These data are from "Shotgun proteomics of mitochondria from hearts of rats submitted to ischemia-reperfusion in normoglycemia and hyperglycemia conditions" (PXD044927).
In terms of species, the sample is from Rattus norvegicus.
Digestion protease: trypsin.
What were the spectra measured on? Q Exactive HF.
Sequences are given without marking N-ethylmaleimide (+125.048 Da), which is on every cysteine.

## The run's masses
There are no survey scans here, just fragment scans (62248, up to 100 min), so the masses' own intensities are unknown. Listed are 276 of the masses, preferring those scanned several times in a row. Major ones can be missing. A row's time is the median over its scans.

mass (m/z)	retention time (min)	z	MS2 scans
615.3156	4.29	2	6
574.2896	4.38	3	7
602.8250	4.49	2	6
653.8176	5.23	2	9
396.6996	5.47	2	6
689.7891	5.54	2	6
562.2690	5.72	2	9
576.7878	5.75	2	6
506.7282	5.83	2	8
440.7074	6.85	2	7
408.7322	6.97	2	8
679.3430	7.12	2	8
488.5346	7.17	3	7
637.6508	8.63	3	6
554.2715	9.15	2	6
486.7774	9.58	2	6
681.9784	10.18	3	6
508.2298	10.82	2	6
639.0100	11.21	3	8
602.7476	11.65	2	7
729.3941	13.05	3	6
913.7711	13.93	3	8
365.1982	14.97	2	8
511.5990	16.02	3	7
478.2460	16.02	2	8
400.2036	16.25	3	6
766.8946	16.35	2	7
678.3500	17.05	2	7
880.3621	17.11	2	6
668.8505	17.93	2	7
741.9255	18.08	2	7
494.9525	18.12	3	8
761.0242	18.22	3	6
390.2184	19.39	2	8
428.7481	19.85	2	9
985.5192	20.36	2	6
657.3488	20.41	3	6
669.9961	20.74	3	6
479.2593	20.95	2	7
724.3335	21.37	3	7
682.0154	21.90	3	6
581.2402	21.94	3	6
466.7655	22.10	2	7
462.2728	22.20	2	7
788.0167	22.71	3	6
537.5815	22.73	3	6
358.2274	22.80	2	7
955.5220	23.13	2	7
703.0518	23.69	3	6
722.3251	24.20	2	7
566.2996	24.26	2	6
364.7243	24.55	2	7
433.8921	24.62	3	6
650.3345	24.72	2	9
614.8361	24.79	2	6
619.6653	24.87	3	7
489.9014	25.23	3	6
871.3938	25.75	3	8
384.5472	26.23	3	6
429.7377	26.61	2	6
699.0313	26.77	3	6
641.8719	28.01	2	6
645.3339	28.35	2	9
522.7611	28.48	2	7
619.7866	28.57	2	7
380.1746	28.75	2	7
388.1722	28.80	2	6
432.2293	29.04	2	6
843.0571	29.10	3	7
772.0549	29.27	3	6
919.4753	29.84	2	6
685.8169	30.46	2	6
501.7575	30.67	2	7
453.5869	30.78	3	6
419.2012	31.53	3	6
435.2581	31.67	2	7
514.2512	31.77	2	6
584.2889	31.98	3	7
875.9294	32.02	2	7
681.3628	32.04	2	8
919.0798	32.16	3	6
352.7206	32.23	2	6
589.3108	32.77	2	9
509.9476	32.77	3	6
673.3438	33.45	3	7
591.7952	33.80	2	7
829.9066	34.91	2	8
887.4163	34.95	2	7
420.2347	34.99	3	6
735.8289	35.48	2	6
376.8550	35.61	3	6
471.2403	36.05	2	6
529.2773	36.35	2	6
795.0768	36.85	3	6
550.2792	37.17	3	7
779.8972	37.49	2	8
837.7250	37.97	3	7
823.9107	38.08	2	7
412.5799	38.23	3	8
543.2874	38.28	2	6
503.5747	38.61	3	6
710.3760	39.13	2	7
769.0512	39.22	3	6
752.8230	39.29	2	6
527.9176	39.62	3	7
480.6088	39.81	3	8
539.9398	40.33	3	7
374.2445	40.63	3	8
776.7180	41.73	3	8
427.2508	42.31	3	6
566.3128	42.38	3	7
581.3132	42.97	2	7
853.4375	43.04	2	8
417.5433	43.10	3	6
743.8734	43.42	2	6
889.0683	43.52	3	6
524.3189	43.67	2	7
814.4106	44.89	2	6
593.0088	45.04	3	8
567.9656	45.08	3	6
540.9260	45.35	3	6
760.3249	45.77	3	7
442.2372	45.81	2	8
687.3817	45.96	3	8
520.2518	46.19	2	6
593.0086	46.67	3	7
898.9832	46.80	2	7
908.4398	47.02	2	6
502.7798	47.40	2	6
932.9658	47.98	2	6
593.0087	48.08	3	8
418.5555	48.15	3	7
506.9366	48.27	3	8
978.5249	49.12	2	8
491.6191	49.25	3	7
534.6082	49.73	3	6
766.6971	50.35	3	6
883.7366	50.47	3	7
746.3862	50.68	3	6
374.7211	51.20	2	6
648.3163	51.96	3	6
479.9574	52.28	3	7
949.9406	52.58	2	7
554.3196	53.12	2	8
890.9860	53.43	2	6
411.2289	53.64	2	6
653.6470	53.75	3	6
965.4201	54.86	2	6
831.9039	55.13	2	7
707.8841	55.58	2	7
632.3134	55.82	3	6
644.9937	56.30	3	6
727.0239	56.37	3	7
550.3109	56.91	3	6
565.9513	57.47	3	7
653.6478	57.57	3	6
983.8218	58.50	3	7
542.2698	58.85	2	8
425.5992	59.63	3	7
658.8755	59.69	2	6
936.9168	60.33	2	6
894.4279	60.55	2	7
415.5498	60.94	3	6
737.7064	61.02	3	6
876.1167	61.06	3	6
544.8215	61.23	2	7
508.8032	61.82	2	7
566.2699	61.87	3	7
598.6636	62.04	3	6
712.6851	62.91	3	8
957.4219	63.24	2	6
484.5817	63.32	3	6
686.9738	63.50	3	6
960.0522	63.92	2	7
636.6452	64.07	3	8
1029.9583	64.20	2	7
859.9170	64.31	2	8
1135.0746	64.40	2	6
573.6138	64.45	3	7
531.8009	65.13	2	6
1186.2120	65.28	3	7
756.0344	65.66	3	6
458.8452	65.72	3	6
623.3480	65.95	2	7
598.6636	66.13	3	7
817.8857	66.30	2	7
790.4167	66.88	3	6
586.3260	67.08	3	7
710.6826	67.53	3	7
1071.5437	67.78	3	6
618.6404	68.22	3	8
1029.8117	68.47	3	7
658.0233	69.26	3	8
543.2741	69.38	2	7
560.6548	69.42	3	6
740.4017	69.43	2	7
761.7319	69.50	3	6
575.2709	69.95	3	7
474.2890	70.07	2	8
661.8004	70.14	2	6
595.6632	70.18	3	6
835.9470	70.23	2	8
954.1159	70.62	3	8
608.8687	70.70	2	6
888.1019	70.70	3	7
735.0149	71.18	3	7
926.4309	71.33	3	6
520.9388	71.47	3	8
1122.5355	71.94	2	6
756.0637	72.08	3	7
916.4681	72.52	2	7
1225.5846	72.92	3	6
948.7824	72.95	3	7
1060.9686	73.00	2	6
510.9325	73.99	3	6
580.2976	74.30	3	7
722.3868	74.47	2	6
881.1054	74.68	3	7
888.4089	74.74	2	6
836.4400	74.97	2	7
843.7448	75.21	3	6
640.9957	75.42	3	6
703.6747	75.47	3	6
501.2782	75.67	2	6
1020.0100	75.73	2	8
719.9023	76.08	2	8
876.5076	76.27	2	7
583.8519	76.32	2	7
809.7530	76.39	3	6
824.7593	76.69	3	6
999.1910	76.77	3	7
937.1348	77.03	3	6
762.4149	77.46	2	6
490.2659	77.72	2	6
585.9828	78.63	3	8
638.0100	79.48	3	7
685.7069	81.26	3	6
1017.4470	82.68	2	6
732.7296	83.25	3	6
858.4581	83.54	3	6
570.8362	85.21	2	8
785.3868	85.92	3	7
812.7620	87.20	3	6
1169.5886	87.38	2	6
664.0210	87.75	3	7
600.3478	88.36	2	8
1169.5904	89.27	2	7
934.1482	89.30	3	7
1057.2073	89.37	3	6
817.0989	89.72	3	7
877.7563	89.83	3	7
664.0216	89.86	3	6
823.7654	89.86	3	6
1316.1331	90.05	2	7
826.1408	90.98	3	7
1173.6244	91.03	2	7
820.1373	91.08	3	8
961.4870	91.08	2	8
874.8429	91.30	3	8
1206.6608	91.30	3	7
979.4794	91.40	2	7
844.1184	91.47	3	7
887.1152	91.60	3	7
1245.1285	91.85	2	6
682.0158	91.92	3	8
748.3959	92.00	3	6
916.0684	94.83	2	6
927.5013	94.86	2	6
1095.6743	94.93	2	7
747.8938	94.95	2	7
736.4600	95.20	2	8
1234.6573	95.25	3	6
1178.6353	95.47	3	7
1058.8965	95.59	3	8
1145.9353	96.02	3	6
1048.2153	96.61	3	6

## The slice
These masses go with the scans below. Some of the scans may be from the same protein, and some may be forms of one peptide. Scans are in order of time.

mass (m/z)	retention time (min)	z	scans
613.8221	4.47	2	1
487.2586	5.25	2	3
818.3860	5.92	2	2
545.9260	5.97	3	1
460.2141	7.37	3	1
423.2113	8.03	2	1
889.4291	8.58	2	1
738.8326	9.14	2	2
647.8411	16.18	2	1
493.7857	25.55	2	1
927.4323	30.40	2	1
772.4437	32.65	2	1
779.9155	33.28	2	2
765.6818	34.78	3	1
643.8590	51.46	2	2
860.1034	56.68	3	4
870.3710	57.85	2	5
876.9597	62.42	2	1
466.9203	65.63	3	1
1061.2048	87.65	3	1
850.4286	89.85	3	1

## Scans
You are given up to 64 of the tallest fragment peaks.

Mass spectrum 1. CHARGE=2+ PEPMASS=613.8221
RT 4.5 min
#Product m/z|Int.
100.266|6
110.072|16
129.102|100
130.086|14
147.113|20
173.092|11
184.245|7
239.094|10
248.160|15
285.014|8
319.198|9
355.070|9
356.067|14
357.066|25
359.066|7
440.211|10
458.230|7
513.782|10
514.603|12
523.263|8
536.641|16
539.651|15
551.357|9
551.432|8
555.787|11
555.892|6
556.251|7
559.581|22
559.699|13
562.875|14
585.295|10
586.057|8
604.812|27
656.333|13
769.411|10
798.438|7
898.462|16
Explained peaks:
y1 +K	147.113
y2 +T	248.160
y3 +A	319.198
y5 +HE	585.295
y6 +A	656.333
y7 +L	769.411
y8 +E	898.462
y9^2+ +K	513.782
y1-18	129.102
y1-17	130.086
b4-18	440.211
a2	173.092
precursor-18^2+	604.812
immonium H	110.072
Hits: {"EAKELAHEATK": "almost certain"}

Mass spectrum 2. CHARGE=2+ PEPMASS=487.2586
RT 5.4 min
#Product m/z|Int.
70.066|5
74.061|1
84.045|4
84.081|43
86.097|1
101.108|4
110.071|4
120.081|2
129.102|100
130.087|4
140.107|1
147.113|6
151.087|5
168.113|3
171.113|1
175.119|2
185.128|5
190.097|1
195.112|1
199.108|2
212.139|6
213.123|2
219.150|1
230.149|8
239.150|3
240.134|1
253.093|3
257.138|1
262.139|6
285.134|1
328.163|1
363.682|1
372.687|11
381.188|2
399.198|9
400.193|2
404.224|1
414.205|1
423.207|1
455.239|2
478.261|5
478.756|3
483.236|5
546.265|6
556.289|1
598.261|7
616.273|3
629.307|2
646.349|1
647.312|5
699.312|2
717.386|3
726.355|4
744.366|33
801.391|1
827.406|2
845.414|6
Explained peaks:
y1 +K	147.113
y2 +D	262.139
y3 +H	399.198
y4 +F	546.265
y5 +T	647.312
y6 +P	744.366
y6^2+	372.687
y7 +T	845.414
y7^2+	423.207
b2 +KT	230.149
b7	827.406
b7^2+	414.205
y1-18	129.102
y1-17	130.087
y3-18	381.188
y5-18	629.307
y6-18	726.355
y6-18^2+	363.682
b2-18	212.139
b2-17	213.123
a1	101.108
int PTFH	483.236
int PTFHD	598.261
immonium P	70.066
immonium T	74.061
immonium K-17	84.081
immonium H	110.071
immonium F	120.081
Hits: {"KTPTFHDK": "almost certain"}

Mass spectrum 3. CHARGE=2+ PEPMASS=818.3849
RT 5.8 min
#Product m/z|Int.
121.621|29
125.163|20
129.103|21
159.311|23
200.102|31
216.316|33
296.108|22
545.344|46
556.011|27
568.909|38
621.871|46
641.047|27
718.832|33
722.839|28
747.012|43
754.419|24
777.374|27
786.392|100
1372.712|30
Explained peaks:
y4	545.344
y11^2+	718.832
b2 +AQ	200.102
y1-18	129.103
Hits: {"AQNEEM[+15.9949]EKDLREK": "about even"}

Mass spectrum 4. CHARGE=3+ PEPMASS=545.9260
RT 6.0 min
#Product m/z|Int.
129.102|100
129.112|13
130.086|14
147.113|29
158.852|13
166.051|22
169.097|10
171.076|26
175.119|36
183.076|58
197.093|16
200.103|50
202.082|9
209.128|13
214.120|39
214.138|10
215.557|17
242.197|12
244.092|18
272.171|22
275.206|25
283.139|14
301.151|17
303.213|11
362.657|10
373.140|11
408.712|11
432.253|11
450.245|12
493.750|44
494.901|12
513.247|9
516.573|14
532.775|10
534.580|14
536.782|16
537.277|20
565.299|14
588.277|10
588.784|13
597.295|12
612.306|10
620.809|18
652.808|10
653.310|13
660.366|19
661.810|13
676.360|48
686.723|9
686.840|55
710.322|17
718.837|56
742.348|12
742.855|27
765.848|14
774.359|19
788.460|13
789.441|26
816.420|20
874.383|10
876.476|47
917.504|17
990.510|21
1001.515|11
Explained peaks:
y1 +K	147.113
y3 +RE	432.253
y5 +DL	660.366
y6 +K	788.460
y7 +E	917.504
y8^2+ +M[+15.9949]	532.775
y9^2+ +E	597.295
y10^2+ +E	661.810
y11^2+ +N	718.837
b2 +AQ	200.103
y1-18	129.102
y1-17	130.086
y7-18^2+	450.245
y9-64^2+	565.299
y9-17^2+	588.784
y10-18^2+	652.808
y11-64^2+	686.840
y11-17^2+	710.322
y12-17^2+	774.359
b2-17	183.076
immonium R	129.112
y10-18^2+ isotope	653.310
Hits: {"AQNEEM[+15.9949]EKDLREK": "almost certain"}
Probably co-isolated: VNSLSQADKK (2+), giving b2 214.120, y2 275.206, b3 301.151, y6 676.360, y7 789.441, y8 876.476

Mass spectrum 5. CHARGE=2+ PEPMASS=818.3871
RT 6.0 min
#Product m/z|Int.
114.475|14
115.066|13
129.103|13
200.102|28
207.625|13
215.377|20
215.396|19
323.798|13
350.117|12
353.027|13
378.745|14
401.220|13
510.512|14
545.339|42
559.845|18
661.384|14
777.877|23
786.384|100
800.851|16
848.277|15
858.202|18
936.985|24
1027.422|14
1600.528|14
Explained peaks:
y4	545.339
b2 +AQ	200.102
y1-18	129.103
precursor-64^2+	786.384
Hits: {"AQNEEM[+15.9949]EKDLREK": "about even"}

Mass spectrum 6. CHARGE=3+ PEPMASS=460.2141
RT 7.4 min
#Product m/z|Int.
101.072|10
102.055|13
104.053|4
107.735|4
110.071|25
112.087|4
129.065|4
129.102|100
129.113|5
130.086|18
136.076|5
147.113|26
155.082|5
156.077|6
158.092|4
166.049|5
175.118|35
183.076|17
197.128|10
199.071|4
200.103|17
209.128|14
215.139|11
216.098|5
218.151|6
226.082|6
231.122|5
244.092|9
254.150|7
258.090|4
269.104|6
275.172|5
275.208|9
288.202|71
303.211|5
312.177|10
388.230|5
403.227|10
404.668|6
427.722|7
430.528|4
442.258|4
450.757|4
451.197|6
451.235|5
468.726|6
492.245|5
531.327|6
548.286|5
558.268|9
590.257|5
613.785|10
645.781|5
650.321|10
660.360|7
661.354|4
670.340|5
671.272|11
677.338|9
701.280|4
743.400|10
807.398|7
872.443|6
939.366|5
Relative to scan 4, the neutral mass is about 257.14 Da lighter. Shared peaks include that scan's b2. Shifted by that mass, divided by the ion's charge: scan 4's y3 to 175.118 (y1 here), y5 to 403.227 (y3 here), y6 to 531.327 (y4 here), y7 to 660.360 (y5 here), y9^2+ to 468.726 (y7^2+ here).
Explained peaks:
y1 +R	175.118
y2 +L	288.202
y3 +D	403.227
y4 +K	531.327
y5 +E	660.360
y6 +M[+15.9949]	807.398
y7^2+ +E	468.726
b2 +AQ	200.103
y1-17	158.092
y6-64	743.400
y7-64	872.443
y10-17^2+	645.781
b2-17	183.076
immonium Q	101.072
immonium E	102.055
immonium M	104.053
immonium R-17	112.087
immonium R	129.113
Hits: {"AQNEEM[+15.9949]EKDLR": "almost certain"}

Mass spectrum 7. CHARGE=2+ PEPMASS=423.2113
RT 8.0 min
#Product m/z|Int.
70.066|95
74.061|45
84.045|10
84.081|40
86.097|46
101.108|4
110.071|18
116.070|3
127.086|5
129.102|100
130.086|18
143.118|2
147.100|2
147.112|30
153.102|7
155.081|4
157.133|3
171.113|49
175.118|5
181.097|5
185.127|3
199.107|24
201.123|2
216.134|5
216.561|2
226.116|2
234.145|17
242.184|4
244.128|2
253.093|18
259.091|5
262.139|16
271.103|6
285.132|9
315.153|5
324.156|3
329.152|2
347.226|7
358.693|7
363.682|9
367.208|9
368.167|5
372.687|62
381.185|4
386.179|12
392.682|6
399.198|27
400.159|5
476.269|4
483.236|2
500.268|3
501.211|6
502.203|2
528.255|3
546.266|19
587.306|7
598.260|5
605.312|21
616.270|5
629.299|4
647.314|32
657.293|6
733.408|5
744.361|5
Against scan 2, this peptide measures about 128.09 Da lighter. The peaks in common include that scan's y1, y2, y3, y4, y5, y6 and y6^2+.
Explained peaks:
y1 +K	147.112
y2 +D	262.139
y3 +H	399.198
y4 +F	546.266
y5 +T	647.314
y6 +P	744.361
y6^2+	372.687
b2 +TP	199.107
y1-18	129.102
y1-17	130.086
y2-18	244.128
y3-18	381.185
y4-18	528.255
y5-18	629.299
y5-18^2+	315.153
y6-18^2+	363.682
b2-18	181.097
a1	74.061
a2	171.113
int HD	253.093
int FH	285.132
int TFH	386.179
int FHD	400.159
int PTFH	483.236
int TFHD	501.211
int PTFHD	598.260
immonium P	70.066
immonium K-17	84.081
immonium K	101.108
immonium H	110.071
Hits: {"TPTFHDK": "almost certain"}

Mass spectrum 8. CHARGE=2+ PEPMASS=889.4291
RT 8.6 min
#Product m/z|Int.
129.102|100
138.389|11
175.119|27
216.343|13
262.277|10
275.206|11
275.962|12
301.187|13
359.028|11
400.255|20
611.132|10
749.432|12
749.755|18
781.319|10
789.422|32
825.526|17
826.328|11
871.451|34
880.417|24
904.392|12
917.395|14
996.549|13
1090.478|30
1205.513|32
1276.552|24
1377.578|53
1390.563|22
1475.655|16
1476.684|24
Explained peaks:
y1 +R	175.119
y10	1090.478
y11 +D	1205.513
y12 +A	1276.552
y13 +T	1377.578
y14 +V	1476.684
b3 +ATK	301.187
b4 +V	400.255
precursor-17^2+	880.417
Hits: {"ATKVTADGEQTGQDAER picked at isotope +1": "highly likely"}

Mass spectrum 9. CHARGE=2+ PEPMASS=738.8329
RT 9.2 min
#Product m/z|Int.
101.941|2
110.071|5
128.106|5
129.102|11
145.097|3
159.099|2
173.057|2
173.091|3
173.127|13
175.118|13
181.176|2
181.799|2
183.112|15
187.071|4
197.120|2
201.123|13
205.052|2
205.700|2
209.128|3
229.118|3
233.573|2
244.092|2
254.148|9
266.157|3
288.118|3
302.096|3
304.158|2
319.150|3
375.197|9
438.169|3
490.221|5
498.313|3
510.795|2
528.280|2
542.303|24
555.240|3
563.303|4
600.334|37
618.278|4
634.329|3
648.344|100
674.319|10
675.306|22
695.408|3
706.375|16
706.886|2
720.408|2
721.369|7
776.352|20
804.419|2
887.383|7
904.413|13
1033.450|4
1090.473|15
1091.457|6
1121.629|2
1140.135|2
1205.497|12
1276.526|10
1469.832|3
Explained peaks:
y1 +R	175.118
y2 +E	304.158
y3 +A	375.197
y4 +D	490.221
y5 +Q	618.278
y6 +G	675.306
y7 +T	776.352
y8 +Q	904.413
y9 +E	1033.450
y10 +G	1090.473
y11 +D	1205.497
y12 +A	1276.526
b2 +VT	201.123
y8-17	887.383
b2-18	183.112
b3-18	254.148
b6-18	555.240
a2	173.127
int ADG	244.092
int TAD	288.118
int DGE	302.096
Hits: {"VTADGEQTGQDAER": "almost certain"}

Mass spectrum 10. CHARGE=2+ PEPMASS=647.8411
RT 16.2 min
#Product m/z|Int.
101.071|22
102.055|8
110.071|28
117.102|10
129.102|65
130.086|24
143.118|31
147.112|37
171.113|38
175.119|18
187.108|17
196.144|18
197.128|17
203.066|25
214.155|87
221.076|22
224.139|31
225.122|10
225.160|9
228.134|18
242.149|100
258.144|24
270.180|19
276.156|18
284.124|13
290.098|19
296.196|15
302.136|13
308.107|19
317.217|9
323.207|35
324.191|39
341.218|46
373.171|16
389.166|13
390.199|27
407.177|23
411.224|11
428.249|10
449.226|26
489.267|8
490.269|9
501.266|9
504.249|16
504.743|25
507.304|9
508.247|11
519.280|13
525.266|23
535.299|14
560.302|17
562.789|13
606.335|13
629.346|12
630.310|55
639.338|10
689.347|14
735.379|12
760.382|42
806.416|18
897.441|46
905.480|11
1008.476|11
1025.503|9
Explained peaks:
y1 +K	147.112
y2 +E	276.156
y3 +N	390.199
y4 +V	489.267
y5 +A	560.302
y6 +E	689.347
y7 +A	760.382
y8 +H	897.441
y8^2+	449.226
y9 +Q	1025.503
y10^2+ +V	562.789
b2 +GL	171.113
b3 +V	270.180
b5 +QH	535.299
b6 +A	606.335
b7 +E	735.379
b8 +A	806.416
b9 +V	905.480
y1-18	129.102
y1-17	130.086
y2-18	258.144
y3-17	373.171
y9-17	1008.476
y9-18^2+	504.249
y9-17^2+	504.743
b10-18^2+	501.266
a2	143.118
a5	507.304
int LVQ	341.218
immonium Q	101.071
immonium E	102.055
immonium H	110.071
Hits: {"GLVQHAEAVNEK": "almost certain"}

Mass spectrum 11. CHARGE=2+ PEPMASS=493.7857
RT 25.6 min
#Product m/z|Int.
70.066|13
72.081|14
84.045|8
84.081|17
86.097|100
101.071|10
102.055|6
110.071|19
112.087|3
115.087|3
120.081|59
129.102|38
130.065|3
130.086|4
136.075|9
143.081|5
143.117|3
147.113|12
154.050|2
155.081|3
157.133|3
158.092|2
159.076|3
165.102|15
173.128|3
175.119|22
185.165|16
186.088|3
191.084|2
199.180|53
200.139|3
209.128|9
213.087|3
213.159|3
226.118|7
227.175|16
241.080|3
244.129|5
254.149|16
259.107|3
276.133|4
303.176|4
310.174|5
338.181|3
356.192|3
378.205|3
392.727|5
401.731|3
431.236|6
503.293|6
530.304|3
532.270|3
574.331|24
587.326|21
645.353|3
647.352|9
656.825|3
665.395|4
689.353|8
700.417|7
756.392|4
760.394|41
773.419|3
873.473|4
Explained peaks:
y1 +R	175.119
y5	503.293
y6 +A	574.331
y7 +D	689.353
y8 +A	760.394
y9 +I	873.473
b2 +II	227.175
y1-17	158.092
a2	199.180
immonium V	72.081
immonium L/I	86.097
immonium R-17	112.087
Hits: {"IIADAGATVR": "almost certain"}

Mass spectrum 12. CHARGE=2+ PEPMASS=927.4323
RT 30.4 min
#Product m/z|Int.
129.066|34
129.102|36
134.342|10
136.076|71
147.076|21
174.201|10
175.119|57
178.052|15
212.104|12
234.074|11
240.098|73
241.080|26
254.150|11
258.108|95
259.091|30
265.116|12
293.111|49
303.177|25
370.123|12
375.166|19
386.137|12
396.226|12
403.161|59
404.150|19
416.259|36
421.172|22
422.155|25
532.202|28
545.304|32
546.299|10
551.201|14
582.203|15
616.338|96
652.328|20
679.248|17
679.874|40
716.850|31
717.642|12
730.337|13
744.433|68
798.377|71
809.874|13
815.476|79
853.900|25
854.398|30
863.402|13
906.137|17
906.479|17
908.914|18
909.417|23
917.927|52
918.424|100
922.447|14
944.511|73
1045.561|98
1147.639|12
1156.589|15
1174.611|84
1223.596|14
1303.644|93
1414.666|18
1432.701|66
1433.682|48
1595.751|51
Explained peaks:
y1 +R	175.119
y2 +Q	303.177
y3 +L	416.259
y4 +E	545.304
y5 +A	616.338
y6 +K	744.433
y7 +A	815.476
y8 +E	944.511
y9 +T	1045.561
y10 +E	1174.611
y11 +E	1303.644
y11^2+	652.328
y12 +E	1432.701
y12^2+	716.850
y13 +Y	1595.751
y13^2+	798.377
b2 +EQ	258.108
b3 +Y	421.172
b5 +EE	679.248
y10-18	1156.589
y12-18	1414.666
y14-17^2+	853.900
b2-18	240.098
b2-17	241.080
b3-18	403.161
b3-17	404.150
b4-18	532.202
precursor-18^2+	917.927
precursor-17^2+	918.424
int EE	259.091
int YE-28	265.116
int YE	293.111
int YEE	422.155
immonium Y	136.076
y14-17^2+ isotope	854.398
Hits: {"EQYEEETEAKAELQR picked at isotope +1": "highly likely"}

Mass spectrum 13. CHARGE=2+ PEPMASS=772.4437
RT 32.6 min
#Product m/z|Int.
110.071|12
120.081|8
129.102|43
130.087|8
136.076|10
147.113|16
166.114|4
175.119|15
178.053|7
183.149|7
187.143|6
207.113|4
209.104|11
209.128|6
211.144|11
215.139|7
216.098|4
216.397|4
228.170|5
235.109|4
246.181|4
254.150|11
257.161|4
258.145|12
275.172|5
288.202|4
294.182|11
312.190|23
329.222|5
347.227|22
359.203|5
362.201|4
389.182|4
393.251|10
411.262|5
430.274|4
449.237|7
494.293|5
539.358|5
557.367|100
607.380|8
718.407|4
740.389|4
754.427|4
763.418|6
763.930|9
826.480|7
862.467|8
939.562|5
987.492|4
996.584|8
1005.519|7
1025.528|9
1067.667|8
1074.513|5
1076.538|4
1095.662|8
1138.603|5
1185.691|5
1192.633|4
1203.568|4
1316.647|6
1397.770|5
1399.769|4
Explained peaks:
y1 +K	147.113
y2 +Q	275.172
y3 +S	362.201
y4 +S	449.237
y7 +LGV	718.407
y10^2+ +GVL	494.293
y12 +PT	1185.691
b3 +TTR	359.203
b8	826.480
b9 +L	939.562
b10 +G	996.584
b11 +V	1095.662
b14 +SSQ	1397.770
y1-18	129.102
y1-17	130.087
y2-18	257.161
y2-17	258.145
precursor-17^2+	763.930
Hits: {"TTRPTGVLLGVSSQK": "almost certain"}

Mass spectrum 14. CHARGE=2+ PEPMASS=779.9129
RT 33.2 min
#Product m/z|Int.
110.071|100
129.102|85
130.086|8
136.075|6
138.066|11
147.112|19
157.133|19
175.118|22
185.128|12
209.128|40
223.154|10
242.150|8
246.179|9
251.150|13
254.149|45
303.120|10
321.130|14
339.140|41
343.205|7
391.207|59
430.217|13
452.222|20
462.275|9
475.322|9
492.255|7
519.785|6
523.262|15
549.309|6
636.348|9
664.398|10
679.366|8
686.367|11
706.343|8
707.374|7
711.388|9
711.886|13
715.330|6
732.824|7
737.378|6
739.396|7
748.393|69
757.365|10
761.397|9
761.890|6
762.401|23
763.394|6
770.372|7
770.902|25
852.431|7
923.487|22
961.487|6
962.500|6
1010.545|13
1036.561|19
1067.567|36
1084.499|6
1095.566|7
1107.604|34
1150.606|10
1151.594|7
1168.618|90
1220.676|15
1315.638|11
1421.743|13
Explained peaks:
y1 +K	147.112
y2 +V	246.179
y4 +TK	475.322
y7 +FDD	852.431
y8 +A	923.487
y9 +L	1036.561
y10 +A	1107.604
y11 +I	1220.676
y12^2+ +H	679.366
b3 +NSH	339.140
b4 +I	452.222
b5 +A	523.262
b6 +L	636.348
b7 +A	707.374
b10 +FDD	1084.499
y1-18	129.102
y1-17	130.086
b3-18	321.130
precursor-18^2+	770.902
immonium H	110.071
Hits: {"NSHIALAFDDTKVK": "almost certain"}

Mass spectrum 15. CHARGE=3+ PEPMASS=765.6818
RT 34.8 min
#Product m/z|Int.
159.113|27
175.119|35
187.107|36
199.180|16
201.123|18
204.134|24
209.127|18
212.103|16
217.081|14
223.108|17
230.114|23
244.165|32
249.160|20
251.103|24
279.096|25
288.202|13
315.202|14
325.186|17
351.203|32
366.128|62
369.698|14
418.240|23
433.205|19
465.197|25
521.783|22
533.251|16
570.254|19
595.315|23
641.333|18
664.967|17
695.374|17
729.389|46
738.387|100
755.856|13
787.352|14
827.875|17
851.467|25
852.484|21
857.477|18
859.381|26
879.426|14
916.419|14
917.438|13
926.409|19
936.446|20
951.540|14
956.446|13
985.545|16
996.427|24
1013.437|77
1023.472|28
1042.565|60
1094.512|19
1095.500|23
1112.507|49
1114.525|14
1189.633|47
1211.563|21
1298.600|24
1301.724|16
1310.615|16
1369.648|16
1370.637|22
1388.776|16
Explained peaks:
y2 +GK	204.134
y4 +ND	433.205
y9	1013.437
y10 +V	1112.507
y11 +V	1211.563
y12 +S	1298.600
y15^2+ +GM[+15.9949]A	787.352
y17^2+ +GS	859.381
b2 +VS	187.107
b4 +YD	465.197
a2	159.113
int SYD	366.128
Hits: {"VSYDLGSGM[+15.9949]ASVVSNQNHNDGK": "almost certain"}

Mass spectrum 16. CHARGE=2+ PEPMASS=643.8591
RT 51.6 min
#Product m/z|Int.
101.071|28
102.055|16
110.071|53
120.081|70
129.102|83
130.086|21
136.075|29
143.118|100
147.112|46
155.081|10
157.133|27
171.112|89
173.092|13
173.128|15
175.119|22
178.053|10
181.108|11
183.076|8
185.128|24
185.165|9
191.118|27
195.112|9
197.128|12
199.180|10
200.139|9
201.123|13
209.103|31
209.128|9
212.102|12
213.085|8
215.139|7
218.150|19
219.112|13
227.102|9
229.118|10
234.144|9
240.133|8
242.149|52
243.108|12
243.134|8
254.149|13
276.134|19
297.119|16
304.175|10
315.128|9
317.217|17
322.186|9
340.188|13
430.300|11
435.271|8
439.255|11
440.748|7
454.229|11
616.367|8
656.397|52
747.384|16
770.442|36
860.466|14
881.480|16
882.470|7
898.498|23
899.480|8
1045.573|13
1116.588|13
Explained peaks:
y1 +K	147.112
y2 +A	218.150
y3 +V	317.217
y4 +I	430.300
y6 +PE	656.397
y7 +N	770.442
y8 +Q	898.498
y9 +F	1045.573
b2 +GI	171.112
b3 +A	242.149
y1-18	129.102
y1-17	130.086
y2-18	200.139
y2-17	201.123
y8-18^2+	440.748
a2	143.118
int IA-28	157.133
int IA	185.128
int AF-28	191.118
int NP	212.102
int EI-28	215.139
int AF	219.112
int PE	227.102
int QN	243.108
int EI	243.134
int FQ	276.134
int PEI	340.188
int PEIV	439.255
int NPEI	454.229
immonium Q	101.071
immonium E	102.055
immonium F	120.081
Hits: {"GIAFQNPEIVAK": "almost certain"}

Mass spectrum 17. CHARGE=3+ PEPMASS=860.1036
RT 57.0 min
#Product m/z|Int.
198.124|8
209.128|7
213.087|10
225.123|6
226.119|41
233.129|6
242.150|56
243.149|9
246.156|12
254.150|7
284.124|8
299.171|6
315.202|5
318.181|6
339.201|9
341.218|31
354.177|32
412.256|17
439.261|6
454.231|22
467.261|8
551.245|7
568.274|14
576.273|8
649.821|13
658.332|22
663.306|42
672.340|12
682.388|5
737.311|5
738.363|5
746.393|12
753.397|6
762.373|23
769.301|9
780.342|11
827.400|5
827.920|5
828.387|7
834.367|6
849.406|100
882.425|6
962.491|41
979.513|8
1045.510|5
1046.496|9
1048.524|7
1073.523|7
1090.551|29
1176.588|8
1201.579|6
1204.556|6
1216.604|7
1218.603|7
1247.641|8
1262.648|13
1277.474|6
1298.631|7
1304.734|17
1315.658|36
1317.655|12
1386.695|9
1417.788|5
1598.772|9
Explained peaks:
y2 +AR	246.156
y5 +NSE	576.273
y6 +S	663.306
y7 +V	762.373
y8 +S	849.406
y9 +I	962.491
y10 +Q	1090.551
y11 +Q	1218.603
y12 +P	1315.658
y12^2+	658.332
y13 +A	1386.695
y15 +PD	1598.772
b2 +IQ	242.150
b3 +V	341.218
b4 +A	412.256
b9	979.513
y10-17	1073.523
y11-17	1201.579
y12-17	1298.631
y12-17^2+	649.821
b2-17	225.123
int PQ-28	198.124
int PD	213.087
int PQ	226.119
int PDA	284.124
int QVA	299.171
int PQL	339.201
int PQQ	354.177
int PQLD	454.231
int PQQI	467.261
int PQLDN	568.274
Hits: {"IQVAPQLDNPDAPQQISVSNSEAR picked at isotope +1": "almost certain"}

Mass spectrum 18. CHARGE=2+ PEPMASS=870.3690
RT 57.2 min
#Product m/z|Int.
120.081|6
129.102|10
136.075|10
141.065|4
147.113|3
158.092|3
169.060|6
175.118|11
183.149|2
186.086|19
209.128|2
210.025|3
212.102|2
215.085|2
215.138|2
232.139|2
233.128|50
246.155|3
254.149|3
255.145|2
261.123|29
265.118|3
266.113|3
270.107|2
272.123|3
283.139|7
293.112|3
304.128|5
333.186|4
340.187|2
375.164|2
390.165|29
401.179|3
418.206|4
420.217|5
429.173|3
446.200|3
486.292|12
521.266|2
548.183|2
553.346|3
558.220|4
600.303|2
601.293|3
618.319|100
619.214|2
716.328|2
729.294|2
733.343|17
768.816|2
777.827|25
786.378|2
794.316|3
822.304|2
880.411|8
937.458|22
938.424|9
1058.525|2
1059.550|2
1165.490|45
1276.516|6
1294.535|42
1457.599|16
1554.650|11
Explained peaks:
y1 +R	175.118
y2 +A	246.155
y3 +S	333.186
y4 +S	420.217
y5 +T	521.266
y6 +P	618.319
y7 +D	733.343
y8 +F	880.411
y10 +CG	1165.490
y11 +E	1294.535
y12 +Y	1457.599
y12^2+	729.294
y13 +P	1554.650
y13^2+	777.827
b2 +AN	186.086
b3 +P	283.139
b4 +Y	446.200
y6-18	600.303
y6-17	601.293
y11-18	1276.516
y13-18^2+	768.816
b2-17	169.060
b3-17	266.113
b4-17	429.173
b5-17	558.220
a2	158.092
a3	255.145
a4	418.206
int NP	212.102
int PY-28	233.128
int PY	261.123
int YE-28	265.118
int YE	293.112
int NPY	375.164
int PYE	390.165
int PYECGF	822.304
immonium F	120.081
immonium Y	136.075
Hits: {"ANPYECGFDPTSSAR": "almost certain"}

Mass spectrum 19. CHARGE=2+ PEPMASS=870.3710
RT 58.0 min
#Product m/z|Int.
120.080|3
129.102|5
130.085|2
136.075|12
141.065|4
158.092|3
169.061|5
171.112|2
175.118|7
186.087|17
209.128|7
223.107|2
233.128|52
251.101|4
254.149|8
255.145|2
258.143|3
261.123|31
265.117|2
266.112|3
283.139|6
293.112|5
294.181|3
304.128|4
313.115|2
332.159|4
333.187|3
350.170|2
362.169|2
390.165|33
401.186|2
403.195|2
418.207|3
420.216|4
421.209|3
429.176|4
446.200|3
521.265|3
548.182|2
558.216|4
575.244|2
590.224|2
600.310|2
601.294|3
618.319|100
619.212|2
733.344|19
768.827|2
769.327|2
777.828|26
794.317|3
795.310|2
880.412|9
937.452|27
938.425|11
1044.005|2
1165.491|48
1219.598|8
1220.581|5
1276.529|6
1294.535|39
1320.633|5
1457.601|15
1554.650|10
Same precursor as scan 18. The peaks in common include that scan's y6, y7, y8, y10, y11, y12, y13 and y13^2+.
Explained peaks:
y1 +R	175.118
y3 +SA	333.187
y4 +S	420.216
y5 +T	521.265
y6 +P	618.319
y7 +D	733.344
y8 +F	880.412
y10 +CG	1165.491
y11 +E	1294.535
y12 +Y	1457.601
y13 +P	1554.650
y13^2+	777.828
b2 +AN	186.087
b3 +P	283.139
b4 +Y	446.200
b5 +E	575.244
y4-17	403.195
y6-18	600.310
y6-17	601.294
y11-18	1276.529
y13-18^2+	768.827
b2-17	169.061
b3-17	266.112
b4-17	429.176
b5-17	558.216
a2	158.092
a3	255.145
a4	418.207
int PY-28	233.128
int PY	261.123
int YE-28	265.117
int YE	293.112
int PYE	390.165
int CGFD	548.182
immonium F	120.080
immonium Y	136.075
y13-18^2+ isotope	769.327
Hits: {"ANPYECGFDPTSSAR": "almost certain"}

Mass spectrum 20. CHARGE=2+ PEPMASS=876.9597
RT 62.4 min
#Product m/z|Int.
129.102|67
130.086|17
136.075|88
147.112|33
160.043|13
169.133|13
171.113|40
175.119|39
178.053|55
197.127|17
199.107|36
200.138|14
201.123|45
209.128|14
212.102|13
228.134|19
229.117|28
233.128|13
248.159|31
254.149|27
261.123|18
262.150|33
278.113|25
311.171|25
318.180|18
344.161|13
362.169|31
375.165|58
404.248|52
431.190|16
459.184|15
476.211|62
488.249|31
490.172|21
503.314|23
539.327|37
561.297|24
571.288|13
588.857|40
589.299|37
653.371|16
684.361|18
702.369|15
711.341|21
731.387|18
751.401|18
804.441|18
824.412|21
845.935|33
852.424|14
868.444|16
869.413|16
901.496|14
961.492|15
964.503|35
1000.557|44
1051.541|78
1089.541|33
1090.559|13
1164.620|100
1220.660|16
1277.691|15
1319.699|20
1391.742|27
Explained peaks:
y1 +K	147.112
y2 +T	248.159
y4 +GV	404.248
y5 +V	503.314
y9	964.503
y10 +S	1051.541
y11 +L	1164.620
y12 +I	1277.691
y13 +N	1391.742
b2 +TP	199.107
b3 +Y	362.169
b4 +N	476.211
b5 +I	589.299
y1-18	129.102
y1-17	130.086
b3-18	344.161
b4-17	459.184
b5-18	571.288
b6-18	684.361
a2	171.113
a5	561.297
precursor-17^2+	868.444
int NI-28	200.138
int LS	201.123
int PN	212.102
int NI	228.134
int PY-28	233.128
int PY	261.123
int YN	278.113
int PYN	375.165
int PYNI	488.249
immonium Y	136.075
Hits: {"TPYNILSSPNYVGVTK": "almost certain"}

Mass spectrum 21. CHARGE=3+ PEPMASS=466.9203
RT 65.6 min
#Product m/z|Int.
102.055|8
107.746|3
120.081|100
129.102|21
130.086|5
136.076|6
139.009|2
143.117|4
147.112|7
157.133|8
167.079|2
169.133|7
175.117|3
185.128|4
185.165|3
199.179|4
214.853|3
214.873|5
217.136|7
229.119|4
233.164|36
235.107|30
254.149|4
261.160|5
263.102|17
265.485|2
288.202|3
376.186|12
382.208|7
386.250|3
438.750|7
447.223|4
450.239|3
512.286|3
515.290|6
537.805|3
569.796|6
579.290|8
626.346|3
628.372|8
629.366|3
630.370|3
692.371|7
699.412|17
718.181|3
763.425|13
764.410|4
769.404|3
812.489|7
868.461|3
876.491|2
Explained peaks:
y1 +K	147.112
y4 +EM[+15.9949]R	579.290
y5 +I	692.371
y6^2+ +A	382.208
y7 +L	876.491
y7^2+	438.750
y8^2+ +F	512.286
y9^2+ +D	569.796
y10^2+ +I	626.346
b2 +FI	261.160
b3 +D	376.186
y1-18	129.102
y1-17	130.086
y3-64	386.250
y4-64	515.290
y5-64	628.372
y6-64	699.412
a2	233.164
int LA-28	157.133
int LA	185.128
int ID	229.119
int DF-28	235.107
int DF	263.102
int DFLA	447.223
immonium E	102.055
immonium F	120.081
Hits: {"FIDFLAIEM[+15.9949]RK": "almost certain"}

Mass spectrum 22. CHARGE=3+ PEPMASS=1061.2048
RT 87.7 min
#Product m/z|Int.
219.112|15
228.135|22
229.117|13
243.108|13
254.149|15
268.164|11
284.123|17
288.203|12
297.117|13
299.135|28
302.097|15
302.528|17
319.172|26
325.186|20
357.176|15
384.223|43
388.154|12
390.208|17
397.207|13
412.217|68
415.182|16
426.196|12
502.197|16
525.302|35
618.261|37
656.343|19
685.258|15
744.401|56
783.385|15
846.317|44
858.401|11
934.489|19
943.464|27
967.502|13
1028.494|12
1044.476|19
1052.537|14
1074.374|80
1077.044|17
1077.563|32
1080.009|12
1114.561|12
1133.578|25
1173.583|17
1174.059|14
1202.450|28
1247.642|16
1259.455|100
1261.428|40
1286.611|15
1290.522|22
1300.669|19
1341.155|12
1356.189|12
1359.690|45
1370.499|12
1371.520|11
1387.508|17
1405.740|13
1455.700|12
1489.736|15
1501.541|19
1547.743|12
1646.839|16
Explained peaks: none made
Hits: unknown

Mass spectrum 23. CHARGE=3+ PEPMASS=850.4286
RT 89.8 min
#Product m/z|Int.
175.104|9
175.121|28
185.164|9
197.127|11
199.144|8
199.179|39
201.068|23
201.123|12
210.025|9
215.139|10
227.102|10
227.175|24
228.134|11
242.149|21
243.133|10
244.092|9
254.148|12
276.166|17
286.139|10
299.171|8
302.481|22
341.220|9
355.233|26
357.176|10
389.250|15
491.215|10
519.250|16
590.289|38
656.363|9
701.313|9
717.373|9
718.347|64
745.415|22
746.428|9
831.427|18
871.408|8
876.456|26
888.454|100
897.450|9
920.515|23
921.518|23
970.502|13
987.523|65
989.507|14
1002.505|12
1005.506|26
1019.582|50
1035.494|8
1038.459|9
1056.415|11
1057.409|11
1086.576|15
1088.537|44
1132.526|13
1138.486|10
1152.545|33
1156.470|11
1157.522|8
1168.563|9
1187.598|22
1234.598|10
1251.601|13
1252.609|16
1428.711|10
Explained peaks:
y1 +R	175.121
y2 +T	276.166
y3 +L	389.250
y6 +NEL	745.415
y7 +M	876.456
y8 +E	1005.506
y9 +M[+15.9949]	1152.545
y10 +V	1251.601
b2 +LL	227.175
b3 +Q	355.233
b9	970.502
y9-64	1088.537
y10-64	1187.598
y10-17	1234.598
b11-17	1168.563
a2	199.179
int NEL	357.176
y10 isotope	1252.609
Hits: {"LLQLAEGNMNTLVM[+15.9949]EMNELLTR": "almost certain"}

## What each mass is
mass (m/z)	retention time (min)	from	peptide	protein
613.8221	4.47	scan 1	EAKELAHEATK	Lama2
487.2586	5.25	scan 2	KTPTFHDK	Cox7b
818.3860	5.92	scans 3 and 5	AQNEEM[+15.9949]EKDLREK (uncertain)	Lama2, if the peptide is right
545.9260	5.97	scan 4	AQNEEM[+15.9949]EKDLREK	Lama2
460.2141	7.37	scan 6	AQNEEM[+15.9949]EKDLR	Lama2
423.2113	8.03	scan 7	TPTFHDK	Cox7b
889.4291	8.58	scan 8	ATKVTADGEQTGQDAER picked at isotope +1	Lama2
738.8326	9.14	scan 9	VTADGEQTGQDAER	Lama2
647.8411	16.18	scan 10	GLVQHAEAVNEK	Lama2
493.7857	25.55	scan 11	IIADAGATVR	Lama2
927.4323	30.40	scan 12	EQYEEETEAKAELQR picked at isotope +1	Myh7
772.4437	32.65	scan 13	TTRPTGVLLGVSSQK	Lama2
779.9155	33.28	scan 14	NSHIALAFDDTKVK	Lama2
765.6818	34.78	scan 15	VSYDLGSGM[+15.9949]ASVVSNQNHNDGK	Lama2
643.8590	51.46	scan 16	GIAFQNPEIVAK	Lama2
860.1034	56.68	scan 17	IQVAPQLDNPDAPQQISVSNSEAR picked at isotope +1	Lama2
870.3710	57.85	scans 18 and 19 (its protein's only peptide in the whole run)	ANPYECGFDPTSSAR	Mt-nd3 (rests on one peptide)
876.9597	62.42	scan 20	TPYNILSSPNYVGVTK	Lama2
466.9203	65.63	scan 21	FIDFLAIEM[+15.9949]RK	Lama2
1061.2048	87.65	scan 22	unknown	-
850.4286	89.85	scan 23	LLQLAEGNMNTLVM[+15.9949]EMNELLTR	Lama2

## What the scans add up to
- Scans 1, 4, 6, 8, 9, 10, 11, 13, 14, 15, 16, 17, 20, 21 and 23: 15 peptides of Laminin subunit alpha 2 (Lama2, A0A0G2JWX2). These scans cover residues 551-574, 1226-1237, 1649-1687, 1701-1712, 1780-1792, 1961-1971, 2108-2117, 2208-2218, 2417-2438, 2521-2536, 2788-2801 and 2987-3001 of its 3139 residues. Scans 3 and 5 may belong here too.
- Scans 2 and 7: 2 peptides of Cytochrome c oxidase subunit 7B, mitochondrial (Cox7b, P80431). These scans cover residues 29-36 of its 80 residues.